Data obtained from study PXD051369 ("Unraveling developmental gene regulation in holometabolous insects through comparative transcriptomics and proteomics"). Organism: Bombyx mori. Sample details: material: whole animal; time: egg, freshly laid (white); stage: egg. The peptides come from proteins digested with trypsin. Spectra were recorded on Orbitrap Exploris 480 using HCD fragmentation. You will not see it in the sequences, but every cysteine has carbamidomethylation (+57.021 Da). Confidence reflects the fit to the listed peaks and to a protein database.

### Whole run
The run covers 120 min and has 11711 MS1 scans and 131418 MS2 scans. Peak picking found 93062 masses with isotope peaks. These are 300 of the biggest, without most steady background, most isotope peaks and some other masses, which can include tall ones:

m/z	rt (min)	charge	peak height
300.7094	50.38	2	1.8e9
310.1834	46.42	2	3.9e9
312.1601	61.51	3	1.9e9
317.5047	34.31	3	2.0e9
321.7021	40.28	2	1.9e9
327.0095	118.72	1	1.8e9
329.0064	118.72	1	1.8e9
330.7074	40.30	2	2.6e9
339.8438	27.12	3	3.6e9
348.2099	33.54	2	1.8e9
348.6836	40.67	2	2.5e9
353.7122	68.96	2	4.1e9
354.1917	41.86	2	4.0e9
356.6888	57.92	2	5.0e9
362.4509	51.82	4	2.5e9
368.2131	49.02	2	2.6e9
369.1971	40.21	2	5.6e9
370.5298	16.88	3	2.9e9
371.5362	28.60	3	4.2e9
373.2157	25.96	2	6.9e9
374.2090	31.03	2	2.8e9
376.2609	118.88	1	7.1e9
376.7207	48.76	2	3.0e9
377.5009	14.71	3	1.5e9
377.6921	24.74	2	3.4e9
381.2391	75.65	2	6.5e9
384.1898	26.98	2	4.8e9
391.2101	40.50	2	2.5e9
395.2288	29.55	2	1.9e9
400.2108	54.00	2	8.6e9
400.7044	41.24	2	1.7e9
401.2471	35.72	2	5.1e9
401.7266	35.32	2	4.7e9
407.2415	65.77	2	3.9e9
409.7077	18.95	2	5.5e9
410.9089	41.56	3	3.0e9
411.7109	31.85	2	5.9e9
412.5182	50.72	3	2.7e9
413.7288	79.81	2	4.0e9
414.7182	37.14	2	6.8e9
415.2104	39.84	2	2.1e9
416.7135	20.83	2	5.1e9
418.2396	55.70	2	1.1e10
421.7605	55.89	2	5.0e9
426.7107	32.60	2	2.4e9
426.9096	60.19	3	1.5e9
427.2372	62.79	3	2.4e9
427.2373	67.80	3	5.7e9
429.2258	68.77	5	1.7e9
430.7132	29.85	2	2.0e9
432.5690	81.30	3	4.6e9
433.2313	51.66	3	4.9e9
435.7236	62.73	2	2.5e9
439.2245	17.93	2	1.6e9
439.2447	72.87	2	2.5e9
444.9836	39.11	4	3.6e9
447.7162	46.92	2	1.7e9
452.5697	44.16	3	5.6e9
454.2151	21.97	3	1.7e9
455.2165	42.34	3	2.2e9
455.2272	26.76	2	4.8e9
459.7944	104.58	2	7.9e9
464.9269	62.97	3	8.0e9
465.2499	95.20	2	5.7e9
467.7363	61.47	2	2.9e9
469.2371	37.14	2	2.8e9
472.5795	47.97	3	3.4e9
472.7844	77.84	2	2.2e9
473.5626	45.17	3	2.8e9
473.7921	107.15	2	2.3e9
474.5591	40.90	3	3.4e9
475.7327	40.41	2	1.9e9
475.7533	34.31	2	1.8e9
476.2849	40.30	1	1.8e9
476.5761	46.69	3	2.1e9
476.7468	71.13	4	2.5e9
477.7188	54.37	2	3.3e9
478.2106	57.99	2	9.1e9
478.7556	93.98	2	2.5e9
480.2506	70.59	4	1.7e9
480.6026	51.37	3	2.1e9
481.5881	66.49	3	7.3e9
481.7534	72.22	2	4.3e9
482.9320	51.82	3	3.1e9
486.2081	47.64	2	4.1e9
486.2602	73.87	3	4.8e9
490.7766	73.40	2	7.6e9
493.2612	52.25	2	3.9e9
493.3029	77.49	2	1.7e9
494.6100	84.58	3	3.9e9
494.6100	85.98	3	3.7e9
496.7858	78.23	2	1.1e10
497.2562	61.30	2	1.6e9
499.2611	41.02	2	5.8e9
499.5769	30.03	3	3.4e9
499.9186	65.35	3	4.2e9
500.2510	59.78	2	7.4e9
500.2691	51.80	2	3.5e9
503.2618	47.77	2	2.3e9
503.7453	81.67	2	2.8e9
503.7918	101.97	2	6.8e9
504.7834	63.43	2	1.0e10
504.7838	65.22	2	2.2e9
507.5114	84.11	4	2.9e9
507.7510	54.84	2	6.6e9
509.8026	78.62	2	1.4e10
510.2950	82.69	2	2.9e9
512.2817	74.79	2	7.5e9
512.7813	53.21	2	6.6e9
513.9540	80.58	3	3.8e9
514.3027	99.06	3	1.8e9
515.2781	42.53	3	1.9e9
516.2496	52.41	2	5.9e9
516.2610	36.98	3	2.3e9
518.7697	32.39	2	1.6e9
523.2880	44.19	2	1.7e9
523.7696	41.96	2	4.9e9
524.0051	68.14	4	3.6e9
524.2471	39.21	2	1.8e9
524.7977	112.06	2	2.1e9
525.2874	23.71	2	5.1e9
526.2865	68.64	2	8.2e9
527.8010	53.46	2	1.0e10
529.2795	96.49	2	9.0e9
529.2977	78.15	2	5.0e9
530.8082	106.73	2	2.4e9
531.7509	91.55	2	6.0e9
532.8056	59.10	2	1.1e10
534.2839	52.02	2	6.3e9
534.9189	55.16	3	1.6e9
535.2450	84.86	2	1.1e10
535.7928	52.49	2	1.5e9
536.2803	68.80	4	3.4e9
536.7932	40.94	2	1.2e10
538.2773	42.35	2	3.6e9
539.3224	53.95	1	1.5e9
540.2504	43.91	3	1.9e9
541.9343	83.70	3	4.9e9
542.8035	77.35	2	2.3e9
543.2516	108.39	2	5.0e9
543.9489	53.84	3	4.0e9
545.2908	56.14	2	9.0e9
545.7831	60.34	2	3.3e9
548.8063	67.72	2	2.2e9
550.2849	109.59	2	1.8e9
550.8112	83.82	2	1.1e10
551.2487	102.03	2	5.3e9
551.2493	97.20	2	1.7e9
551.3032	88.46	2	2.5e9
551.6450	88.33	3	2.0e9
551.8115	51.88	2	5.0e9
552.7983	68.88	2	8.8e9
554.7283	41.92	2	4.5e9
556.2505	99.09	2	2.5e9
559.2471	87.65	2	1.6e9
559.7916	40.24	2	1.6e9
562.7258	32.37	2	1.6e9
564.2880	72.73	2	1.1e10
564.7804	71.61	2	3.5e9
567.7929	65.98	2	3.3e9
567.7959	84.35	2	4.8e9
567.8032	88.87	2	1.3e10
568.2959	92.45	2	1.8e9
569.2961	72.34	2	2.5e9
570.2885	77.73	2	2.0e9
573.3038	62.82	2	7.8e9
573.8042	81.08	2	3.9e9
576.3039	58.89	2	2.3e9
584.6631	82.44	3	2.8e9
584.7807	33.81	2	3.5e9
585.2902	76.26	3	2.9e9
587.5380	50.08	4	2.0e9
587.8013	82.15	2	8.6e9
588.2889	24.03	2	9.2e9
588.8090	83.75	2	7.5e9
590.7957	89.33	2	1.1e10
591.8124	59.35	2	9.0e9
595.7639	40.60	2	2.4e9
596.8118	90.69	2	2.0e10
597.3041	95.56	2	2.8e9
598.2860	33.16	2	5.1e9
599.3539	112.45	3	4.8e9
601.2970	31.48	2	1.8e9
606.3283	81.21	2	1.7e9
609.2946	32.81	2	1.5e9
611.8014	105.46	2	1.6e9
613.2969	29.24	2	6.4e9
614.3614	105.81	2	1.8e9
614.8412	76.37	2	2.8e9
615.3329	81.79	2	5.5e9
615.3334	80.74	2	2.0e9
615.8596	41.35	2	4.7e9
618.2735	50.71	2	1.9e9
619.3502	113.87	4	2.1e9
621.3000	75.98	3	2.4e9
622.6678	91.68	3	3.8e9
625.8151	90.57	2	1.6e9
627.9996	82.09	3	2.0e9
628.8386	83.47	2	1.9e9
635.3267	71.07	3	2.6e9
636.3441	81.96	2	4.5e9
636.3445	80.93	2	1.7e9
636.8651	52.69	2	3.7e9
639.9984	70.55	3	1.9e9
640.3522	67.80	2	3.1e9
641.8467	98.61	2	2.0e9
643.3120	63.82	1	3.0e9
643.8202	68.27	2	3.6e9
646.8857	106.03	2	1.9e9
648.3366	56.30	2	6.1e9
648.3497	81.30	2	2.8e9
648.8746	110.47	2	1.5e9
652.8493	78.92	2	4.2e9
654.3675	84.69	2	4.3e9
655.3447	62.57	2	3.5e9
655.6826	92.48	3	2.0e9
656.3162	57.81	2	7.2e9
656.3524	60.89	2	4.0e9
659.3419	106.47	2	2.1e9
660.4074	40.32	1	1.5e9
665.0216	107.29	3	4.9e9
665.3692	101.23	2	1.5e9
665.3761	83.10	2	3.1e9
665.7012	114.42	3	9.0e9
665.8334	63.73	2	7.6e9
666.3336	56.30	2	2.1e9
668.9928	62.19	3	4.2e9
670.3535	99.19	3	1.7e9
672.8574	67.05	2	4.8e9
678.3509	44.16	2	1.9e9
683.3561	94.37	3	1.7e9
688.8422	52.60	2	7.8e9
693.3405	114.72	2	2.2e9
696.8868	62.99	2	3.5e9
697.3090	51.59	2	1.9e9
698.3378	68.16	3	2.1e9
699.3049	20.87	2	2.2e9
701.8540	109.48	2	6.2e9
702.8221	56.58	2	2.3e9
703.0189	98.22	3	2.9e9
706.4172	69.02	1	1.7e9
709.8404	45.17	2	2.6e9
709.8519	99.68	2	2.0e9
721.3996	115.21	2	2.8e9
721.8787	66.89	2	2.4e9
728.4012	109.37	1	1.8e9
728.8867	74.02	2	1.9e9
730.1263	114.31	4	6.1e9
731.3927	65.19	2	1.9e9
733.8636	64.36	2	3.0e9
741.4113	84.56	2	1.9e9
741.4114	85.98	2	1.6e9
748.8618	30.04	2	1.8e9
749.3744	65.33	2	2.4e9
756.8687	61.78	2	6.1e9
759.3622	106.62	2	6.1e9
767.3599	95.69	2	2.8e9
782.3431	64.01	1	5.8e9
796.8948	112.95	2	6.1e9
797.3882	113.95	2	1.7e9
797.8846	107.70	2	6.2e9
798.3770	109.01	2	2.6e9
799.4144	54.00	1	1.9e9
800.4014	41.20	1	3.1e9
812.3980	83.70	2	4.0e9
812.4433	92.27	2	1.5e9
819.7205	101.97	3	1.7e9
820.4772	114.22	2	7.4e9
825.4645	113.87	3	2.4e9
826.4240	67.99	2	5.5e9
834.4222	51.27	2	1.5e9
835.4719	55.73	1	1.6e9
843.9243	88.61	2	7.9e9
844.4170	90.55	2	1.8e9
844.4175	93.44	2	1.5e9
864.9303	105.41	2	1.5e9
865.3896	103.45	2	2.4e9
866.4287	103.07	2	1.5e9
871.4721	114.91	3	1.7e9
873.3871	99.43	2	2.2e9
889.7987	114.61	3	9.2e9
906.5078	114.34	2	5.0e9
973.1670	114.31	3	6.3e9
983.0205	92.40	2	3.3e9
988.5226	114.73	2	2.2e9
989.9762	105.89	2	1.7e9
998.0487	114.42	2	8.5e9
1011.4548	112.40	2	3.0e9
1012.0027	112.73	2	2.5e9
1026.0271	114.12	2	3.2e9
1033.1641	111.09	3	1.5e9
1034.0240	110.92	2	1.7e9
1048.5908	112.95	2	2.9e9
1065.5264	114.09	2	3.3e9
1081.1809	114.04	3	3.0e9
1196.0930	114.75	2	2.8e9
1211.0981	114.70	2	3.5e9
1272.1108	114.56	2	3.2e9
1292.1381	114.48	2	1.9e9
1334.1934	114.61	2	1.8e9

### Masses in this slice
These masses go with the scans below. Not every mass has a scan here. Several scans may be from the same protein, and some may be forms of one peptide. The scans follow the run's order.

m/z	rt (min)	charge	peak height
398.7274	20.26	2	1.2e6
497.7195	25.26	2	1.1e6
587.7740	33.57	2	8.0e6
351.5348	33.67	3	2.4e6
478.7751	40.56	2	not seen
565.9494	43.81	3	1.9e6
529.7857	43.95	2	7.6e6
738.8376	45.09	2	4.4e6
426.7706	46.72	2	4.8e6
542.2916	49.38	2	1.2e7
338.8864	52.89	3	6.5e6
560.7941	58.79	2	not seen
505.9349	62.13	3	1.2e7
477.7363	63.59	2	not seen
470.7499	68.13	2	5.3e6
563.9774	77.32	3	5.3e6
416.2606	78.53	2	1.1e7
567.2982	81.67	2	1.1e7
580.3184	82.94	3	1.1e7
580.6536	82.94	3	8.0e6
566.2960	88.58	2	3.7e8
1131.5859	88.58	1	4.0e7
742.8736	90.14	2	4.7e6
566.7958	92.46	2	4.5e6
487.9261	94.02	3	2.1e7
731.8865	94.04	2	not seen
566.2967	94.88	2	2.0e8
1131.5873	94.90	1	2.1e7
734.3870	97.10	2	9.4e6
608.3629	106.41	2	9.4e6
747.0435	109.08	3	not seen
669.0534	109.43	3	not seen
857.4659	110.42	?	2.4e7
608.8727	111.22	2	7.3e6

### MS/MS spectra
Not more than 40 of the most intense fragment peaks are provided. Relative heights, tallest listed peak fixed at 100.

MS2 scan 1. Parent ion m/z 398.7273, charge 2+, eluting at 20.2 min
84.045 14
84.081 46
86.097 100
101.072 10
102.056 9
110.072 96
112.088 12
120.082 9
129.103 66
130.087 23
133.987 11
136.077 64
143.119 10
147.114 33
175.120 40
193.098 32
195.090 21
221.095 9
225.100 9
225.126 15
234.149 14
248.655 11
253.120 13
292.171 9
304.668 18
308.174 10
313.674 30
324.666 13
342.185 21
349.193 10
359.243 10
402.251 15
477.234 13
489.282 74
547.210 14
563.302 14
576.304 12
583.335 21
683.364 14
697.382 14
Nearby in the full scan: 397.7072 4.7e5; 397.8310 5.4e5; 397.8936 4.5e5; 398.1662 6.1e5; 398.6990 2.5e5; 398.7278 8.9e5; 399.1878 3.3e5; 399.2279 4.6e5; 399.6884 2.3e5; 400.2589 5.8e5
Annotation: 175.120 -> y1+ +R, 402.251 -> y3+ +LN, 489.282 -> y4+ +S, 313.674 -> y5++ +H, 683.364 -> y6+ +G, 342.185 -> y6++, 308.174 -> b3+ +LGH, 304.668 -> y5-H2O++, 143.119 -> a2+, 195.090 -> internal GH, 225.100 -> internal HS, 86.097 -> L/I immonium, 110.072 -> H immonium, 112.088 -> R-NH3 immonium
Call: LGHSLNR
Conf.: almost certain, 98%

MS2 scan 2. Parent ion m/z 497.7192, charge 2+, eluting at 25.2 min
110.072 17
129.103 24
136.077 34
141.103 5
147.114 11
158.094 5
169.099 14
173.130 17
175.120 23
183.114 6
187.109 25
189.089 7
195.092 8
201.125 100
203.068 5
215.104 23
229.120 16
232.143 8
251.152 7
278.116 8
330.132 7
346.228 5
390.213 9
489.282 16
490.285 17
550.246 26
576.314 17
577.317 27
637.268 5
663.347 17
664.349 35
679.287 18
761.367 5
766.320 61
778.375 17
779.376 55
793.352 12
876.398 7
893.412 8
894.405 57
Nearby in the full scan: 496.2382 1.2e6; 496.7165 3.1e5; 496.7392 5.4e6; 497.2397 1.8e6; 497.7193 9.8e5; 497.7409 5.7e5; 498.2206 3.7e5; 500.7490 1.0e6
Annotation: 175.120 -> y1+ +R, 390.213 -> y3+ +TN, 550.246 -> y4+ +C, 679.287 -> y5+ +E, 766.320 -> y6+ +S, 229.120 -> b2+ +DL, 158.094 -> y1-NH3+, 201.125 -> a2+
Call: DLSECTNR
Conf.: almost certain, 99%

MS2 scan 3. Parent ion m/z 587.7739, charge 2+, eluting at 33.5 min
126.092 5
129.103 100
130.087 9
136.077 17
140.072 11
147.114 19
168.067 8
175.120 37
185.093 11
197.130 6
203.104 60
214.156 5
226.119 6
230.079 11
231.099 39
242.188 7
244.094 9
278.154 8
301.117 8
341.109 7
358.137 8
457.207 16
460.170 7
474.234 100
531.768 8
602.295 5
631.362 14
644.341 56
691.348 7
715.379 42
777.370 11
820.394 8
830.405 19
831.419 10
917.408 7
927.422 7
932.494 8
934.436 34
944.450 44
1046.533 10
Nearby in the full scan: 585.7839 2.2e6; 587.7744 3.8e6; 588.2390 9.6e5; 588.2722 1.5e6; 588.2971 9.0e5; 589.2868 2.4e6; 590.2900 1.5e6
Annotation: 175.120 -> y1+ +R, 474.234 -> y4+ +PSD, 644.341 -> y6+ +GI, 715.379 -> y7+ +A, 830.405 -> y8+ +D, 944.450 -> y9+ +N, 231.099 -> b2+ +TE, 460.170 -> b4+ +ND, 457.207 -> y4-NH3+, 927.422 -> y9-NH3+, 203.104 -> a2+, 185.093 -> internal PS, 230.079 -> internal ND, 244.094 -> internal EN, 301.117 -> internal NDA, 358.137 -> internal NDAG
Call: TENDAGIPSDR
Conf.: almost certain, 99%

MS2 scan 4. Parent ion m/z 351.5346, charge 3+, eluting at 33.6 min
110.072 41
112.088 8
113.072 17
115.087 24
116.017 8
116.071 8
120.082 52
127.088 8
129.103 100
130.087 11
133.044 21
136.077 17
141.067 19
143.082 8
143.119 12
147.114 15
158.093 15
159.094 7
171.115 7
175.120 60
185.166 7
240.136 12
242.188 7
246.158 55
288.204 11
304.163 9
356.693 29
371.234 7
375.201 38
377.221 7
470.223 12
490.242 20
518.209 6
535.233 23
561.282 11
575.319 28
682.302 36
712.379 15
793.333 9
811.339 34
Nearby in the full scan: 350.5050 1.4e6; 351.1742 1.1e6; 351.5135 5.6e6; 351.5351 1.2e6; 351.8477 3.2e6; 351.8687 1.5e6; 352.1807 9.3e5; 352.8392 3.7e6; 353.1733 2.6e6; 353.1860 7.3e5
Annotation: 175.120 -> y1+ +R, 288.204 -> y2+ +L, 575.319 -> y5+ +GTE, 712.379 -> y6+ +H, 356.693 -> y6++, 143.082 -> b2+ +AA, 158.093 -> y1-NH3+, 115.087 -> a2+, 110.072 -> H immonium, 112.088 -> R-NH3 immonium
Call: AAVVHGTELR
Conf.: almost certain, 99%
Further peaks fit a co-eluting peptide: LKEFCEAR, 3+, precursor 351.51. Ions: 242.188 -> b2+, 246.158 -> y2+, 371.234 -> b3+, 375.201 -> y3+, 535.233 -> y4+, 682.302 -> y5+

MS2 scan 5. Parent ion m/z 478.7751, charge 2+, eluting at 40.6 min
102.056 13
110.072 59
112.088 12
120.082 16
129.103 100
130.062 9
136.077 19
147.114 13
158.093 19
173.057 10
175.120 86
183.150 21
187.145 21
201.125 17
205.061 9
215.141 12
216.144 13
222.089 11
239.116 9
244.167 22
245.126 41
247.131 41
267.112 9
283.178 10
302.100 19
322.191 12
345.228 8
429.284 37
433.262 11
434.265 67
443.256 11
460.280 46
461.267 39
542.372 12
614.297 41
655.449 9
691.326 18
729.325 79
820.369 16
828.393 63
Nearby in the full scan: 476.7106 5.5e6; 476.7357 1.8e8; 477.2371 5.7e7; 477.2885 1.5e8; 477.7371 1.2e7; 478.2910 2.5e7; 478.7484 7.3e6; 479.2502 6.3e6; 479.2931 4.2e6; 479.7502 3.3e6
Annotation: 147.114 -> y1+ +K, 429.284 -> y4+ +PGK, 215.141 -> y4++, 542.372 -> y5+ +L, 655.449 -> y6+ +L, 173.057 -> b2+ +N[Deamidated]G, 302.100 -> b3+ +E, 129.103 -> y1-H2O+, 102.056 -> E immonium
Call: N[Deamidated]GELLPGKK
Conf.: more likely than not, 70%
Could also be: none of these [less likely, 30%]

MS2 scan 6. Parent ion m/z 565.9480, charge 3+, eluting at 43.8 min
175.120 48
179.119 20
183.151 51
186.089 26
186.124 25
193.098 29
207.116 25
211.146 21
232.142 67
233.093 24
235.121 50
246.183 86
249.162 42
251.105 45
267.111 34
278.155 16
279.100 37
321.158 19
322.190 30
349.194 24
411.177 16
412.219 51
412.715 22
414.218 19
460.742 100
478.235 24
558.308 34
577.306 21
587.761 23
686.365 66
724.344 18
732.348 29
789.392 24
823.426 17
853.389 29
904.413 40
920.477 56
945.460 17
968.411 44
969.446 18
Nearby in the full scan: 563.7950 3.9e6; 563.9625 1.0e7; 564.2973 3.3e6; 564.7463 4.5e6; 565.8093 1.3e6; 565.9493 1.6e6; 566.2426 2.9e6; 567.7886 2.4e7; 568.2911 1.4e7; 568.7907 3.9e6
Annotation: 246.183 -> y2+ +VK, 414.218 -> b3+ +YIH, 411.177 -> b6++ +EYD, 249.162 -> a2+
Call: YIHEYDETGKVDVK
Conf.: about even, 60%
Could also be: none of these [about even, 40%]

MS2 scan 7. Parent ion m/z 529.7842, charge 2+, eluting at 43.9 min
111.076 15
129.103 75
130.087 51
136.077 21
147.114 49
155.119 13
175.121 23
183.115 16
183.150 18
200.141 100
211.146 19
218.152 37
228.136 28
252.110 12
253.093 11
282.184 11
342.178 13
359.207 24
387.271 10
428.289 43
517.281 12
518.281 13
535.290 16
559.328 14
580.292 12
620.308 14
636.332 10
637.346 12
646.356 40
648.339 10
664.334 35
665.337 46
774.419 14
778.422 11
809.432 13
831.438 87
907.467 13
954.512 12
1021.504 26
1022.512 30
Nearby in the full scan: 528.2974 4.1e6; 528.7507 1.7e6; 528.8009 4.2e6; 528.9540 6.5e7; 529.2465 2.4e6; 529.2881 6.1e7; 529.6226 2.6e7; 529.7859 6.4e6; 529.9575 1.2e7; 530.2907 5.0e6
Annotation: 175.121 -> y1+ +R, 359.207 -> y3+ +PS, 559.328 -> y5+ +SL, 646.356 -> y6+ +S, 774.419 -> y7+ +Q, 831.438 -> y8+ +G, 228.136 -> b2+ +NL, 342.178 -> y3-NH3+, 200.141 -> a2+
Call: NLGQSSLPSR
Conf.: almost certain, 99%

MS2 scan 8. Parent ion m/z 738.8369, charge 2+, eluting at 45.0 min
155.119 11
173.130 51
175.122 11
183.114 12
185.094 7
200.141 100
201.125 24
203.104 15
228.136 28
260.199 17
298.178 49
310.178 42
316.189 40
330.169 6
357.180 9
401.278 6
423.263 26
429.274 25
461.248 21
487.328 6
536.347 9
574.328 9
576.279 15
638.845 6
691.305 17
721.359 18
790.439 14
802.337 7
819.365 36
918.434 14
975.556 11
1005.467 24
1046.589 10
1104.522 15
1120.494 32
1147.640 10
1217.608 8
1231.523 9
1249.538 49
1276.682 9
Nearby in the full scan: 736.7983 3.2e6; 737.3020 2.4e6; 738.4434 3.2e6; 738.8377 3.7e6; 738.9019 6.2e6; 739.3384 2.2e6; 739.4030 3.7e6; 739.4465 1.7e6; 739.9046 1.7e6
Annotation: 175.122 -> y1+ +R, 461.248 -> y4+ +ASQ, 576.279 -> y5+ +D, 691.305 -> y6+ +D, 819.365 -> y7+ +Q, 918.434 -> y8+ +V, 1005.467 -> y9+ +S, 1120.494 -> y10+ +D, 1249.538 -> y11+ +E, 228.136 -> b2+ +NI, 357.180 -> b3+ +E, 802.337 -> y7-NH3+, 1231.523 -> y11-H2O+, 200.141 -> a2+
Call: NIEDSVQDDASQR
Conf.: almost certain, 99%

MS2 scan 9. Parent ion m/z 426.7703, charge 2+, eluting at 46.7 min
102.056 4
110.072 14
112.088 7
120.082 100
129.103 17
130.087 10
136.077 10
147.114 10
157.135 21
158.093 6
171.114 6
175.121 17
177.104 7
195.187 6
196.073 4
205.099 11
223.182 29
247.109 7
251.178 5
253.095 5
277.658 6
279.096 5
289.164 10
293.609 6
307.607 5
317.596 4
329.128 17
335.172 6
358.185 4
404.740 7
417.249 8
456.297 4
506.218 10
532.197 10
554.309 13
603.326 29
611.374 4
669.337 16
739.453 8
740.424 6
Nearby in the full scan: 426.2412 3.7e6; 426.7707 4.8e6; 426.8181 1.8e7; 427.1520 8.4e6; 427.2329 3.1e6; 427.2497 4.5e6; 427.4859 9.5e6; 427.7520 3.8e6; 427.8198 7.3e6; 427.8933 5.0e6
Annotation: 147.114 -> y1+ +K, 739.453 -> y7+, 171.114 -> b2+ +LG, 129.103 -> y1-H2O+, 130.087 -> y1-NH3+, 110.072 -> H immonium
Call: LGALHITK
Conf.: about even, 60%
Could also be: none of these [about even, 40%]

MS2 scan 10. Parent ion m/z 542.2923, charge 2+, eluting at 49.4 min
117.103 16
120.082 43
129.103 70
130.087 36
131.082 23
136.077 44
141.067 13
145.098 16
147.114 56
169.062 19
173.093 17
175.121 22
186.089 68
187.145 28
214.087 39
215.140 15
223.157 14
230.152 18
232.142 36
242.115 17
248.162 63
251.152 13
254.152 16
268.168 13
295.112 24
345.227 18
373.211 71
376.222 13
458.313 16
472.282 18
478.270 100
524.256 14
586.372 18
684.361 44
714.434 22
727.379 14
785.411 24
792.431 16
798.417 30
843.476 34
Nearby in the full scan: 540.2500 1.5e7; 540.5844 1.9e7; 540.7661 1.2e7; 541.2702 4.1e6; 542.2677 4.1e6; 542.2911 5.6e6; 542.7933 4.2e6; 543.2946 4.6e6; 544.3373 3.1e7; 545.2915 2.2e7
Annotation: 147.114 -> y1+ +K, 373.211 -> y3+ +PE, 472.282 -> y4+ +V, 684.361 -> y6+ +PD, 785.411 -> y7+ +T, 186.089 -> b2+ +AN, 129.103 -> y1-H2O+, 130.087 -> y1-NH3+, 169.062 -> b2-NH3+
Call: ANITPDVPEK
Conf.: almost certain, 99%

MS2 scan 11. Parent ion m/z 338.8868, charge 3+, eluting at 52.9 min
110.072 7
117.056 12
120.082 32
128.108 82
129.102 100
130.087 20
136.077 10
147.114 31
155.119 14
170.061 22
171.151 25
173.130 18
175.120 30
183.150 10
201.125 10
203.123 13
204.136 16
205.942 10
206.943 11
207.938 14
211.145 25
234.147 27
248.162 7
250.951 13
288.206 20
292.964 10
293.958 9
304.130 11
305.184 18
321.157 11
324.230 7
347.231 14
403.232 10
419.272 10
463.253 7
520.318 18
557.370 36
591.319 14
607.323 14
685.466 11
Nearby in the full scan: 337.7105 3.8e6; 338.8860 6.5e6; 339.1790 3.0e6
Annotation: 147.114 -> y1+ +K, 234.147 -> y2+ +S, 347.231 -> y3+ +I, 557.370 -> y5+ +PL, 685.466 -> y6+ +K, 129.102 -> y1-H2O+, 130.087 -> y1-NH3+, 171.151 -> a2+, 324.230 -> internal PLI
Call: VVMKPLISK
Conf.: almost certain, 99%

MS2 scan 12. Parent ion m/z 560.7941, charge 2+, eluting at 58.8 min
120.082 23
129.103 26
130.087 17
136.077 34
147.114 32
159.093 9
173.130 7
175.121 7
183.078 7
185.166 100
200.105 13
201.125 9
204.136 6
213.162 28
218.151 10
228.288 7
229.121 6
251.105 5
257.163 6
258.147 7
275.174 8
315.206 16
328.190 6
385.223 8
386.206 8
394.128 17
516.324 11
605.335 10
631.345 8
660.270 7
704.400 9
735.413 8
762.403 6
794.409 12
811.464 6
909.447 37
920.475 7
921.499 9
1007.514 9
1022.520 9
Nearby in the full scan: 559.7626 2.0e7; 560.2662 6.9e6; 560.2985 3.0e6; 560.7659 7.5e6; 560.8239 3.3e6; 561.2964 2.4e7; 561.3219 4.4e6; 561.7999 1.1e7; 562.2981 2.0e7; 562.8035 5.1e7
Annotation: 175.121 -> y1+ +R, 605.335 -> y5+, 704.400 -> y6+ +V, 920.475 -> y8+ +TD, 1007.514 -> y9+ +S, 201.125 -> b2+ +LS, 173.130 -> a2+
Call: LSTDVTELSR
Conf.: more likely than not, 70%
Could also be: none of these [less likely, 30%]
Further peaks fit a co-eluting peptide: VLDYDLQQK, 2+, precursor 561.30. Ions: 147.114 -> y1+, 213.162 -> b2+, 275.174 -> y2+, 328.190 -> b3+, 631.345 -> y5+, 794.409 -> y6+, 1022.520 -> y8+

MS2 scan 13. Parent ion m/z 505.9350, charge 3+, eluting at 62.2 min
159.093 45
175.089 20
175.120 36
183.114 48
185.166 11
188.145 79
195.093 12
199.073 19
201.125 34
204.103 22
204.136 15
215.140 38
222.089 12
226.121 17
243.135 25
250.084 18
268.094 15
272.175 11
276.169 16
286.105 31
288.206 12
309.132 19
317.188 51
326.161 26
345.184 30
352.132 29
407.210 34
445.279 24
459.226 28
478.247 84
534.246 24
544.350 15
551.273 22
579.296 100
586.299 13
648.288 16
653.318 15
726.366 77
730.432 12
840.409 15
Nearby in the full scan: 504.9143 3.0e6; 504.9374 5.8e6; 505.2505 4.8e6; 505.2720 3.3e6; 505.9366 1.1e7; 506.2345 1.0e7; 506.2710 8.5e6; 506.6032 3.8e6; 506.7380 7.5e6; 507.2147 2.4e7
Annotation: 204.136 -> y2+ +GK, 445.279 -> y4+ +LQ, 544.350 -> y5+ +V, 730.432 -> y6+ +W, 459.226 -> b4+, 199.073 -> b2-NH3+, 159.093 -> W immonium
Call: TNDKEPTWVLQGK
Conf.: highly likely, 90%

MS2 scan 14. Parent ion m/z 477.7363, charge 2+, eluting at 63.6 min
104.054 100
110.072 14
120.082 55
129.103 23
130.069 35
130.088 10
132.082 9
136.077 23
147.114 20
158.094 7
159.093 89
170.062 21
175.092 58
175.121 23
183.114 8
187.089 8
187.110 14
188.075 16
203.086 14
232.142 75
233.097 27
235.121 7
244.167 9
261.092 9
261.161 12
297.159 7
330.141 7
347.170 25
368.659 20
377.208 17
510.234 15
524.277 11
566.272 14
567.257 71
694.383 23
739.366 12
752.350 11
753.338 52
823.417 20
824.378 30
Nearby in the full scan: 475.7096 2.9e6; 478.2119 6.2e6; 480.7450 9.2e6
Annotation: 147.114 -> y1+ +K, 377.208 -> y3+ +TE, 524.277 -> y4+ +F, 694.383 -> y6+ +GL, 261.092 -> b2+ +ME, 129.103 -> y1-H2O+, 130.088 -> y1-NH3+, 233.097 -> a2+, 104.054 -> M immonium, 120.082 -> F immonium
Call: MEGLFTEK
Conf.: almost certain, 99%

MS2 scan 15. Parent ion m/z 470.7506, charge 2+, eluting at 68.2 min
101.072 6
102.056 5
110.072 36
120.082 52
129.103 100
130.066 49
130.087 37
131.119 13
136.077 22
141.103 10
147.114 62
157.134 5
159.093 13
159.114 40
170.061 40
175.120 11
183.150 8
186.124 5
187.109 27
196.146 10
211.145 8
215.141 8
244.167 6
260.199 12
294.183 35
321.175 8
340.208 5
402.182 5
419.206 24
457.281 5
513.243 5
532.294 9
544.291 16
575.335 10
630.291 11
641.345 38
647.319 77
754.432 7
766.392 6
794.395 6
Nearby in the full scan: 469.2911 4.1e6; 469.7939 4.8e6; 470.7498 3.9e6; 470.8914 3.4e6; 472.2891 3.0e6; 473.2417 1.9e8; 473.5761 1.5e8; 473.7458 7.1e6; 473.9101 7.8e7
Annotation: 147.114 -> y1+ +K, 294.183 -> y2+ +F, 419.206 -> b3+ +RFD, 532.294 -> b4+ +I, 647.319 -> b5+ +D, 794.395 -> b6+ +F, 129.103 -> y1-H2O+, 130.087 -> y1-NH3+, 402.182 -> b3-NH3+, 630.291 -> b5-NH3+, 766.392 -> a6+, 120.082 -> F immonium
Call: RFDIDFK
Conf.: highly likely, 95%

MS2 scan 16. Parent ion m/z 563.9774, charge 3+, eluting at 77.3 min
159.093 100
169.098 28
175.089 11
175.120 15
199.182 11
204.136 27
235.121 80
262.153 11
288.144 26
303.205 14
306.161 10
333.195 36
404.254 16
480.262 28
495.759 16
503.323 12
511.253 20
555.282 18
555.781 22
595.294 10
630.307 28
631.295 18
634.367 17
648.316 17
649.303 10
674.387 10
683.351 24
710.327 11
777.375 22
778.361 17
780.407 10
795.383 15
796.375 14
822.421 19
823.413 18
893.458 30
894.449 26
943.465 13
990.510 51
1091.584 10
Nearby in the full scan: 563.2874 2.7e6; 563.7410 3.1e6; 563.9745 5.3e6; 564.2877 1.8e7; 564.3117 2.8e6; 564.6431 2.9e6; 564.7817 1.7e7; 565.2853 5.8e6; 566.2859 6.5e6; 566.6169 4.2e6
Annotation: 204.136 -> y2+ +GK, 303.205 -> y3+ +V, 404.254 -> y4+ +T, 503.323 -> y5+ +V, 634.367 -> y6+ +M, 683.351 -> b6+, 780.407 -> b7+ +P, 943.465 -> b8+ +Y
Call: VQSRPDPYLMVTVGK
Conf.: highly likely, 90%
Further peaks fit a co-eluting peptide: HPALNDFWK, 2+, precursor 564.29. Ions: 235.121 -> b2+, 306.161 -> b3+, 333.195 -> y2+, 480.262 -> y3+, 595.294 -> y4+, 648.316 -> b6+, 795.383 -> b7+, 822.421 -> y6+, 893.458 -> y7+, 990.510 -> y8+

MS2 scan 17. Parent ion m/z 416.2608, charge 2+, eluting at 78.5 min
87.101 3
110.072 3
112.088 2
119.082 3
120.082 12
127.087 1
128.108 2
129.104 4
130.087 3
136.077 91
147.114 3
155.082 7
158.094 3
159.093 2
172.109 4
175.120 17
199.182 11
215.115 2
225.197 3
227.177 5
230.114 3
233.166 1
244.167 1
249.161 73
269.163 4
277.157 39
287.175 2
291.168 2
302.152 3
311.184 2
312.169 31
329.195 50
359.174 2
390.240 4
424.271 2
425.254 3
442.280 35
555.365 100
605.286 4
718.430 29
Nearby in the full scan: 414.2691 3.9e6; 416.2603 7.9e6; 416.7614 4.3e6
Annotation: 175.120 -> y1+ +R, 329.195 -> y3+ +PG, 442.280 -> y4+ +L, 555.365 -> y5+ +L, 718.430 -> y6+ +Y, 277.157 -> b2+ +LY, 390.240 -> b3+ +L, 158.094 -> y1-NH3+, 215.115 -> y2-NH3+, 311.184 -> y3-H2O+, 312.169 -> y3-NH3+, 424.271 -> y4-H2O+, 425.254 -> y4-NH3+, 249.161 -> a2+, 127.087 -> internal PG-CO, 155.082 -> internal PG, 199.182 -> internal LL-CO, 227.177 -> internal LL, 112.088 -> R-NH3 immonium, 136.077 -> Y immonium
Call: LYLLPGR
Conf.: highly likely, 85%
Could also be: none of these [less likely, 15%]

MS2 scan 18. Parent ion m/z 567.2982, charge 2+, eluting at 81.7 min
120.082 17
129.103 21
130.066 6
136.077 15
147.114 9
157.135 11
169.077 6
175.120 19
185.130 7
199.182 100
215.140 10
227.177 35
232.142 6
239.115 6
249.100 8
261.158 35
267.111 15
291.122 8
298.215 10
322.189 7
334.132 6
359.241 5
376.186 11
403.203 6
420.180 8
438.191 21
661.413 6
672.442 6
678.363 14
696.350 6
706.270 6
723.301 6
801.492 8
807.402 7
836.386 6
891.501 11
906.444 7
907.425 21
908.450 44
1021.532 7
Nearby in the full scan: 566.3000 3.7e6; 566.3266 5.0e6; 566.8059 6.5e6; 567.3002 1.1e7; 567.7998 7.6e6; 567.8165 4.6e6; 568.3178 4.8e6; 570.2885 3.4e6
Annotation: 147.114 -> y1+ +K, 261.158 -> y2+ +N, 376.186 -> y3+ +D, 403.203 -> b4+, 129.103 -> y1-H2O+
Call: SMALELLDNK
Conf.: about even, 60%
Could also be: none of these [about even, 40%]

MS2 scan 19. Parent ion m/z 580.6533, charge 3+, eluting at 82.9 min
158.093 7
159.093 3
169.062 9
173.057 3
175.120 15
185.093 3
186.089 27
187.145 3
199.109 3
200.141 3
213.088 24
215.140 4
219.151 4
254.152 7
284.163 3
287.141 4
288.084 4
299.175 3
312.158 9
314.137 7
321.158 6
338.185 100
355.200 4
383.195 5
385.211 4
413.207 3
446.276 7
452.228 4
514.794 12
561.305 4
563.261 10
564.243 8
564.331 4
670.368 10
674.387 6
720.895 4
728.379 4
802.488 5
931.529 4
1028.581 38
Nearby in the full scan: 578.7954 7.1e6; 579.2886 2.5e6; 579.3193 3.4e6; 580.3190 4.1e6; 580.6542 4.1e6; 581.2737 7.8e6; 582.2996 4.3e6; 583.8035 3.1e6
Annotation: 175.120 -> y1+ +R, 446.276 -> y4+ +SLA, 561.305 -> y5+ +D, 674.387 -> y6+ +L, 802.488 -> y7+ +K, 931.529 -> y8+ +E, 1028.581 -> y9+ +P, 514.794 -> y9++, 564.331 -> y10++ +V, 670.368 -> y12++ +PD, 720.895 -> y13++ +T, 186.089 -> b2+ +AN, 299.175 -> b3+ +I, 169.062 -> b2-NH3+, 383.195 -> b4-NH3+, 158.093 -> a2+, 185.093 -> internal PD-CO, 187.145 -> internal IT-CO, 199.109 -> internal TP, 213.088 -> internal PD, 215.140 -> internal IT, 312.158 -> internal PDV, 314.137 -> internal TPD, 355.200 -> internal PEK, 413.207 -> internal TPDV
Call: ANITPDVPEKLDSLAR with an M+1 precursor
Conf.: almost certain, 99%

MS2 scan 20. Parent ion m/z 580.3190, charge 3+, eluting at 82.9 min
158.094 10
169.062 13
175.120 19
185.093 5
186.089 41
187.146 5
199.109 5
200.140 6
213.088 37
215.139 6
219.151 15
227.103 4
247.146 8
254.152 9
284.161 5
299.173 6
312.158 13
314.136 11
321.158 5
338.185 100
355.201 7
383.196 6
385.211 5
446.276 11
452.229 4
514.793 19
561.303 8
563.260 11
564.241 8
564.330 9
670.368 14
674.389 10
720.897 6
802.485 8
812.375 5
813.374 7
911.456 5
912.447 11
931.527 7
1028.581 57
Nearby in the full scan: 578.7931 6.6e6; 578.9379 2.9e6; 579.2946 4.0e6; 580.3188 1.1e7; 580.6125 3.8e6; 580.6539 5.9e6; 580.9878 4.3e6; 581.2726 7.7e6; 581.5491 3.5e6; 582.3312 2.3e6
Relative to scan 10, the neutral mass is about 655.37 Da heavier. Shared peaks include scan 10's b2+. Shifted by that mass: scan 10's y1+ to 802.485 (y7+ here), y3+ to 1028.581 (y9+ here).
Annotation: 175.120 -> y1+ +R, 446.276 -> y4+ +SLA, 561.303 -> y5+ +D, 674.389 -> y6+ +L, 802.485 -> y7+ +K, 931.527 -> y8+ +E, 1028.581 -> y9+ +P, 514.793 -> y9++, 564.330 -> y10++ +V, 670.368 -> y12++ +PD, 720.897 -> y13++ +T, 186.089 -> b2+ +AN, 299.173 -> b3+ +I, 169.062 -> b2-NH3+, 383.196 -> b4-NH3+, 158.094 -> a2+, 185.093 -> internal PD-CO, 187.146 -> internal IT-CO, 199.109 -> internal TP, 213.088 -> internal PD, 215.139 -> internal IT, 227.103 -> internal PE, 312.158 -> internal PDV, 314.136 -> internal TPD, 355.201 -> internal PEK
Call: ANITPDVPEKLDSLAR
Conf.: almost certain, 99%

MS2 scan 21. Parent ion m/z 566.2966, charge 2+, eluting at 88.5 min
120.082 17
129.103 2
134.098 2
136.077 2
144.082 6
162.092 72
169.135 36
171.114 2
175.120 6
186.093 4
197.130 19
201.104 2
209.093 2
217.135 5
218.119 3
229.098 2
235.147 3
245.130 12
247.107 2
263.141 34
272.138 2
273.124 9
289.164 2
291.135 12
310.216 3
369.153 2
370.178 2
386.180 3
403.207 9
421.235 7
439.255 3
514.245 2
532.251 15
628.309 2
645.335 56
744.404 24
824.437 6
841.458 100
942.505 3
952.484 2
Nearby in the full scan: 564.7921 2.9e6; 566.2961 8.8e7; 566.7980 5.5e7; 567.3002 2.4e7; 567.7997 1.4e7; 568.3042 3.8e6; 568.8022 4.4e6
Annotation: 175.120 -> y1+ +R, 289.164 -> y3+ +GG, 403.207 -> y4+ +N, 532.251 -> y5+ +E, 645.335 -> y6+ +L, 245.130 -> b2+ +ML, 272.138 -> y3-NH3+, 386.180 -> y4-NH3+, 514.245 -> y5-H2O+, 628.309 -> y6-NH3+, 217.135 -> a2+
Call: MLELLENGGR
Conf.: highly likely, 95%

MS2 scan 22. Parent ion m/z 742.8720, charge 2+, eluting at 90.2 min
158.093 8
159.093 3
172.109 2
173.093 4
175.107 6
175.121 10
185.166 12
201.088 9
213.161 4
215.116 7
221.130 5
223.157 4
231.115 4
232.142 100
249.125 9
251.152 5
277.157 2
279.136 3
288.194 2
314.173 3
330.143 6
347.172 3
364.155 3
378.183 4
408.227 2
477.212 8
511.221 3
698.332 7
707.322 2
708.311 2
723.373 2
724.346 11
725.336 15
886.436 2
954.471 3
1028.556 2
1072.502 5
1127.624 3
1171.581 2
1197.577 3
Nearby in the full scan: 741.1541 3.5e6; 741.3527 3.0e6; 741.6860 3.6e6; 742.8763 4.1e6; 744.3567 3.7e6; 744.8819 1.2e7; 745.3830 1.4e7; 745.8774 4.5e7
Annotation: 408.227 -> y3+ +NFK, 723.373 -> y6+ +SDI, 886.436 -> y7+ +Y, 1072.502 -> y9+ +DA, 1171.581 -> y10+ +V, 201.088 -> b2+ +AE, 314.173 -> b3+ +I, 277.157 -> y2-NH3+, 173.093 -> a2+
Call: AEIVDAYSDINFK
Conf.: highly likely, 90%

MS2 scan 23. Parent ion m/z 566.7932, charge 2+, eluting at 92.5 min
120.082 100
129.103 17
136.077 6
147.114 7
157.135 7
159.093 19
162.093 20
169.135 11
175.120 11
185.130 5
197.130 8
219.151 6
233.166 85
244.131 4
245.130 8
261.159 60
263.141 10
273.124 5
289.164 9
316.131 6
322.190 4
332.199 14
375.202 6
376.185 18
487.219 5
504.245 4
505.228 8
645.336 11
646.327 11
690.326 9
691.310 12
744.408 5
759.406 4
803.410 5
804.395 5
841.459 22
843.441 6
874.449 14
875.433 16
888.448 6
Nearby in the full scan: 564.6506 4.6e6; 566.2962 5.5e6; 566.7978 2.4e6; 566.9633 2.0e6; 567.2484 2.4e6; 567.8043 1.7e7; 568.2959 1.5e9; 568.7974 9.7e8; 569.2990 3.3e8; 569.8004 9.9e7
Compared with scan 21, this peptide measures about 0.99 Da heavier. Shared peaks include that scan's y1+ and y3+. Moved by the same mass: that scan's y6+ to 646.327.
Annotation: 175.120 -> y1+ +R, 289.164 -> y3+ +GG, 646.327 -> y6+ +LEN[Deamidated], 759.406 -> y7+ +L, 888.448 -> y8+ +E
Call: MLELLEN[Deamidated]GGR
Conf.: more likely than not, 70%
Could also be: none of these [less likely, 30%]

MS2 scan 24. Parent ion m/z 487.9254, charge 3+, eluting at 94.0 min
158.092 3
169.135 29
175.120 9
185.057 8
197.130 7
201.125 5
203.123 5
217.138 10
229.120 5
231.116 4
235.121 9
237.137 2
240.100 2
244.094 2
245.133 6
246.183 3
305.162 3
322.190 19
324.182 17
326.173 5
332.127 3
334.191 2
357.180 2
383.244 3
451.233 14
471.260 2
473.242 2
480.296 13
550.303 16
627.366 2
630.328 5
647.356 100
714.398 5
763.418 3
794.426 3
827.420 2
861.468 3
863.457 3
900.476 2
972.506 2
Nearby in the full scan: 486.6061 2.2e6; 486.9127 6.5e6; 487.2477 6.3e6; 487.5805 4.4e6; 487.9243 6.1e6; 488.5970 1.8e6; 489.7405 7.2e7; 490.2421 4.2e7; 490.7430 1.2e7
Annotation: 246.183 -> y2+ +VK, 383.244 -> y3+ +H, 480.296 -> y4+ +P, 627.366 -> y5+ +F, 714.398 -> y6+ +S, 861.468 -> y7+ +F, 245.133 -> b2+ +LM, 473.242 -> b4+ +VE, 972.506 -> y8-NH3+, 217.138 -> a2+
Call: LMVEQFSFPHVK
Conf.: highly likely, 90%

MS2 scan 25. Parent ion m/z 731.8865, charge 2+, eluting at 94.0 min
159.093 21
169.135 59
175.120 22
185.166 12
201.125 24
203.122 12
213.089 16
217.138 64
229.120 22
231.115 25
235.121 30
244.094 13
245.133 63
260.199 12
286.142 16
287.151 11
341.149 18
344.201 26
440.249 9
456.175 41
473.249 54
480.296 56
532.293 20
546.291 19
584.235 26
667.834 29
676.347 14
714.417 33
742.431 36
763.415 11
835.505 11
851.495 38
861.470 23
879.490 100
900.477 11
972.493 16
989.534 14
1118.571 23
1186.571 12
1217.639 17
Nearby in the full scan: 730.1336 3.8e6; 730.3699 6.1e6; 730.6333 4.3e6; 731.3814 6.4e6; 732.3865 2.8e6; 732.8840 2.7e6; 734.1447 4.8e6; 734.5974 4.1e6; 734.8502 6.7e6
Annotation: 480.296 -> y4+, 861.470 -> y7+ +FSF, 989.534 -> y8+ +Q, 1118.571 -> y9+ +E, 1217.639 -> y10+ +V, 245.133 -> b2+ +LM, 344.201 -> b3+ +V, 473.249 -> b4+ +E, 972.493 -> y8-NH3+, 217.138 -> a2+
Call: LMVEQFSFPHVK with an M+1 precursor
Conf.: highly likely, 85%
Could also be: none of these [less likely, 15%]

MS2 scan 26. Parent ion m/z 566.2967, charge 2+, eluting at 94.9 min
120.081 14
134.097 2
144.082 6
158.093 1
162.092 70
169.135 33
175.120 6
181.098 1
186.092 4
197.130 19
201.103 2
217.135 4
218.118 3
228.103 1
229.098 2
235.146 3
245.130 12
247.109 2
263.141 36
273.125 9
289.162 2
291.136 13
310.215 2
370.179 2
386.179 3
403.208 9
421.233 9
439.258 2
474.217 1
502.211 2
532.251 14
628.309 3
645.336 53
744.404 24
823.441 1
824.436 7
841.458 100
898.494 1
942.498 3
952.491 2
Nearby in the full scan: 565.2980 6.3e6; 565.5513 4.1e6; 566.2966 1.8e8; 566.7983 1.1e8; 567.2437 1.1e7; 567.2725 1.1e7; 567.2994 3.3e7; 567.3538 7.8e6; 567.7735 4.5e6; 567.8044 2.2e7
The same precursor as scan 21, but 6 min later. The peaks in common include scan 21's y1+, y3+, y4+, y5+ and y6+.
Annotation: 175.120 -> y1+ +R, 289.162 -> y3+ +GG, 403.208 -> y4+ +N, 532.251 -> y5+ +E, 645.336 -> y6+ +L, 158.093 -> y1-NH3+, 386.179 -> y4-NH3+, 628.309 -> y6-NH3+
Call: MLELLENGGR
Conf.: highly likely, 95%

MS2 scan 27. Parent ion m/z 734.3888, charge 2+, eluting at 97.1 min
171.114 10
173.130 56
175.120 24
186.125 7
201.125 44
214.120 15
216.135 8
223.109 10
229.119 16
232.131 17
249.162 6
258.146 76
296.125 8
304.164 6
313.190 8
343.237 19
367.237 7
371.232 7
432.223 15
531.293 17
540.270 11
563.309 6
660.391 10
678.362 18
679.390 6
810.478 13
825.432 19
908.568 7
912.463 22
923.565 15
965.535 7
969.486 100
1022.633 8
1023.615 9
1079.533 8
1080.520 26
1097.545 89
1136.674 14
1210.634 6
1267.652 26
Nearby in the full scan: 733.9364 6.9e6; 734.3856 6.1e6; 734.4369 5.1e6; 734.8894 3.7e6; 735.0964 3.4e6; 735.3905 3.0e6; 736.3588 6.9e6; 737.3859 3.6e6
Annotation: 175.120 -> y1+ +R, 304.164 -> y2+ +E, 432.223 -> y3+ +Q, 531.293 -> y4+ +V, 678.362 -> y5+ +F, 825.432 -> y6+ +F, 912.463 -> y7+ +S, 969.486 -> y8+ +G, 1097.545 -> y9+ +Q, 1210.634 -> y10+ +I, 1267.652 -> y11+ +G, 201.125 -> b2+ +SL, 258.146 -> b3+ +G, 371.232 -> b4+ +I, 1079.533 -> y9-H2O+, 1080.520 -> y9-NH3+, 540.270 -> y9-H2O++, 173.130 -> a2+, 343.237 -> a4+, 171.114 -> internal LG
Call: SLGIQGSFFVQER
Conf.: almost certain, 99%

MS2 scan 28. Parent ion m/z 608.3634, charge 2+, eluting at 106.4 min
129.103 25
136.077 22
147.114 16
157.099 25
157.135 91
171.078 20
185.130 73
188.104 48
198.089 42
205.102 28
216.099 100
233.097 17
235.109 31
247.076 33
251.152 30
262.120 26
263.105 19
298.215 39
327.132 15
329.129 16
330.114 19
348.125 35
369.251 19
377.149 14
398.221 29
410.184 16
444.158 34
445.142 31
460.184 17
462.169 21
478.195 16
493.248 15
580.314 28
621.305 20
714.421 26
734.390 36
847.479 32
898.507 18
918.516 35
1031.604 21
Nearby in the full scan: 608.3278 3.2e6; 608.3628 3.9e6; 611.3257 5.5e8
Annotation: 147.114 -> y1+ +K, 493.248 -> y4+ +NTM, 621.305 -> y5+ +Q, 734.390 -> y6+ +L, 847.479 -> y7+ +L, 918.516 -> y8+ +A, 1031.604 -> y9+ +L, 185.130 -> b2+ +AI, 298.215 -> b3+ +L, 369.251 -> b4+ +A, 129.103 -> y1-H2O+, 157.135 -> a2+
Call: AILALLQNTMK
Conf.: almost certain, 99%

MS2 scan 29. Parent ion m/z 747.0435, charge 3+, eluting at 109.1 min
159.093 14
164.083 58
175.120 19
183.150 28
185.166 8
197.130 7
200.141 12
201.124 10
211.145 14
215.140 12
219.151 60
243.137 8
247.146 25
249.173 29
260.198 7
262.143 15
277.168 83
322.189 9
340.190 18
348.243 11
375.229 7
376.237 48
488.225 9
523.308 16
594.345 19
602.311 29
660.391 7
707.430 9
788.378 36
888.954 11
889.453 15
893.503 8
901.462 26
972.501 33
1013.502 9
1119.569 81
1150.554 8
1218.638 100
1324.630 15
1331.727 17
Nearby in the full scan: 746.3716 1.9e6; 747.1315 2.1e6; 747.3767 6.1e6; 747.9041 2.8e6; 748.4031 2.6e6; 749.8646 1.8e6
Annotation: 262.143 -> y2+ +DK, 375.229 -> y3+ +I, 1013.502 -> y8+, 1150.554 -> y9+ +H, 1324.630 -> y11+ +SS, 888.954 -> y15++, 247.146 -> b2+ +VF, 219.151 -> a2+, 889.453 -> y15++ isotope
Call: VFTDPIEISSHFDTFQIDK
Conf.: highly likely, 90%

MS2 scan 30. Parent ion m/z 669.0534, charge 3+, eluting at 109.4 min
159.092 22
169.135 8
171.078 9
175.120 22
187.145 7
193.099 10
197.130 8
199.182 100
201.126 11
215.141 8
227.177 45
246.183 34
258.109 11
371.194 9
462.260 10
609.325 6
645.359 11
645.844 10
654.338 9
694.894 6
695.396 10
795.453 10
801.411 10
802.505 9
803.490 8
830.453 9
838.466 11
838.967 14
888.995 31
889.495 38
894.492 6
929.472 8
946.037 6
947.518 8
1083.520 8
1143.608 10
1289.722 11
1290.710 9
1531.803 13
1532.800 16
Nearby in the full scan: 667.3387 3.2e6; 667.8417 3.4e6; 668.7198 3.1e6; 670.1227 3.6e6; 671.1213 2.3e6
Annotation: 246.183 -> y2+ +VK, 462.260 -> y4+ +SE, 609.325 -> y5+ +F, 947.518 -> y8+ +PQI, 1289.722 -> y10+ +WR, 645.359 -> y10++, 694.894 -> y11++ +V, 838.466 -> y14++ +SSL, 888.995 -> y15++ +T, 227.177 -> b2+ +LL, 199.182 -> a2+, 187.145 -> internal LT-CO, 197.130 -> internal LT-H2O, 201.126 -> internal SL, 215.141 -> internal LT, 159.092 -> W immonium, 695.396 -> y11++ isotope, 838.967 -> y14++ isotope, 889.495 -> y15++ isotope
Call: LLTSSLVWRPQIFSEVK with an M+2 precursor
Conf.: almost certain, 99%

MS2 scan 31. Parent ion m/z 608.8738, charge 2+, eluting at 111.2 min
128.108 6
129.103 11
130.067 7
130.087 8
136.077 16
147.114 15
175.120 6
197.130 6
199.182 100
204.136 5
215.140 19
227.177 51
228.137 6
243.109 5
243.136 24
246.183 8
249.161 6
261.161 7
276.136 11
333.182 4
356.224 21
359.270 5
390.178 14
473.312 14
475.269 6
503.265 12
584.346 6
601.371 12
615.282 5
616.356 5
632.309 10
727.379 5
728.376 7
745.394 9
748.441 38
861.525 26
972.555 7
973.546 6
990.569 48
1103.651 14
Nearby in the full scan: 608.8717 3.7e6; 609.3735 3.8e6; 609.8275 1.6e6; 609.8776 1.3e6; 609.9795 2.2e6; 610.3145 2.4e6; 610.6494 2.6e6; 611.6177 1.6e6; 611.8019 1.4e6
Annotation: 147.114 -> y1+ +K, 246.183 -> y2+ +V, 359.270 -> y3+ +I, 473.312 -> y4+ +N, 601.371 -> y5+ +Q, 748.441 -> y6+ +F, 861.525 -> y7+ +I, 990.569 -> y8+ +E, 1103.651 -> y9+ +L, 227.177 -> b2+ +IL, 356.224 -> b3+ +E, 129.103 -> y1-H2O+, 130.087 -> y1-NH3+, 584.346 -> y5-NH3+, 972.555 -> y8-H2O+, 973.546 -> y8-NH3+, 199.182 -> a2+, 215.140 -> internal LE-CO, 228.137 -> internal NI, 243.109 -> internal QN, 243.136 -> internal LE, 261.161 -> internal IF, 276.136 -> internal FQ, 390.178 -> internal FQN, 503.265 -> internal IFQN
Call: ILEIFQNIVK
Conf.: almost certain, 99%

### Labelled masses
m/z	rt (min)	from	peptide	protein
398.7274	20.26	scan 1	LGHSLNR	palmitoyl-protein hydrolase (A0A8R2QVB4)
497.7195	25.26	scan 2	DLSECTNR	Vitellogenin domain-containing protein (A0A8R2M810)
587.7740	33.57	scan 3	TENDAGIPSDR	palmitoyl-protein hydrolase (A0A8R2QVB4)
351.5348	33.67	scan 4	AAVVHGTELR	Sodium/potassium-transporting ATPase subunit alpha (A0A8R2G9W1)
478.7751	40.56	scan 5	N[Deamidated]GELLPGKK (uncertain)	Transcriptional coactivator p15 (PC4) C-terminal domain-containing protein (A0A8R2QW73), if the peptide is right
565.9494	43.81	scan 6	YIHEYDETGKVDVK (uncertain)	Vitellogenin domain-containing protein (A0A8R2M810), if the peptide is right
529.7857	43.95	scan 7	NLGQSSLPSR	Vitellogenin domain-containing protein (A0A8R2M810)
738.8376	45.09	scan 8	NIEDSVQDDASQR	Extended synaptotagmin-2 (A0A8R2R4A1)
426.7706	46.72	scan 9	LGALHITK (uncertain)	palmitoyl-protein hydrolase (A0A8R2QVB4), if the peptide is right
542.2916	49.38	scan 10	ANITPDVPEK	palmitoyl-protein hydrolase (A0A8R2QVB4)
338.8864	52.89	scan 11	VVMKPLISK	Extended synaptotagmin-2 (A0A8R2R4A1)
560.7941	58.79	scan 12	LSTDVTELSR (uncertain)	Extended synaptotagmin-2 (A0A8R2R4A1), if the peptide is right
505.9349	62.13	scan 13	TNDKEPTWVLQGK	Transcriptional coactivator p15 (PC4) C-terminal domain-containing protein (A0A8R2QW73)
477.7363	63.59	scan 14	MEGLFTEK	Vitellogenin domain-containing protein (A0A8R2M810)
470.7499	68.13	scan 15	RFDIDFK	Vitellogenin domain-containing protein (A0A8R2M810)
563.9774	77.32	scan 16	VQSRPDPYLMVTVGK	Extended synaptotagmin-2 (A0A8R2R4A1)
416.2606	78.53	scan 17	LYLLPGR	Extended synaptotagmin-2 (A0A8R2R4A1)
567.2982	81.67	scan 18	SMALELLDNK (uncertain)	-
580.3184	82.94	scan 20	ANITPDVPEKLDSLAR	palmitoyl-protein hydrolase (A0A8R2QVB4)
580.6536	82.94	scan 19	ANITPDVPEKLDSLAR with an M+1 precursor	palmitoyl-protein hydrolase (A0A8R2QVB4)
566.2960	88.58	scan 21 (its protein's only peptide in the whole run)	MLELLENGGR	E3 ubiquitin-protein ligase listerin (A0A8R2R0E2) (rests on one peptide)
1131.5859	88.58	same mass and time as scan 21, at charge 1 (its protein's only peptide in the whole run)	MLELLENGGR	E3 ubiquitin-protein ligase listerin (A0A8R2R0E2) (rests on one peptide)
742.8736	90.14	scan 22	AEIVDAYSDINFK	Vitellogenin domain-containing protein (A0A8R2M810)
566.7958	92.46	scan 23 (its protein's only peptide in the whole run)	MLELLEN[Deamidated]GGR (uncertain)	E3 ubiquitin-protein ligase listerin (A0A8R2R0E2), if the peptide is right (rests on one peptide)
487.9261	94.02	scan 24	LMVEQFSFPHVK	palmitoyl-protein hydrolase (A0A8R2QVB4)
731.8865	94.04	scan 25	LMVEQFSFPHVK with an M+1 precursor	palmitoyl-protein hydrolase (A0A8R2QVB4)
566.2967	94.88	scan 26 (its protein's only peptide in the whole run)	MLELLENGGR	E3 ubiquitin-protein ligase listerin (A0A8R2R0E2) (rests on one peptide)
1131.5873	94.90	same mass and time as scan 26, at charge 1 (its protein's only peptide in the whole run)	MLELLENGGR	E3 ubiquitin-protein ligase listerin (A0A8R2R0E2) (rests on one peptide)
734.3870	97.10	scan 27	SLGIQGSFFVQER	palmitoyl-protein hydrolase (A0A8R2QVB4)
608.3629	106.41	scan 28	AILALLQNTMK	Vitellogenin domain-containing protein (A0A8R2M810)
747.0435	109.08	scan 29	VFTDPIEISSHFDTFQIDK	Vitellogenin domain-containing protein (A0A8R2M810)
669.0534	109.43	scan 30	LLTSSLVWRPQIFSEVK with an M+2 precursor	Vitellogenin domain-containing protein (A0A8R2M810)
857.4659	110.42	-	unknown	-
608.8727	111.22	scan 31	ILEIFQNIVK	Vitellogenin domain-containing protein (A0A8R2M810)

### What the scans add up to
- Scans 1, 3, 10, 19, 20, 24, 25 and 27: 6 peptides of palmitoyl-protein hydrolase (A0A8R2QVB4). These scans cover residues 40-51, 77-92, 103-113 and 193-212 of its 229 residues. Scan 9 may belong here too.
- Scans 2, 7, 14, 15, 22, 28, 29, 30 and 31: 9 peptides of Vitellogenin domain-containing protein (101743290, A0A8R2M810). These scans cover residues 147-164, 195-202, 481-490, 616-625, 1189-1196, 2326-2338, 3148-3164 and 3937-3955 of its 4169 residues. Scan 6 may belong here too.
- Scans 8, 11, 16 and 17: 4 peptides of Extended synaptotagmin-2 (A0A8R2R4A1). These scans cover residues 217-225, 467-481, 639-651 and 736-742 of its 826 residues. Scan 12 may belong here too.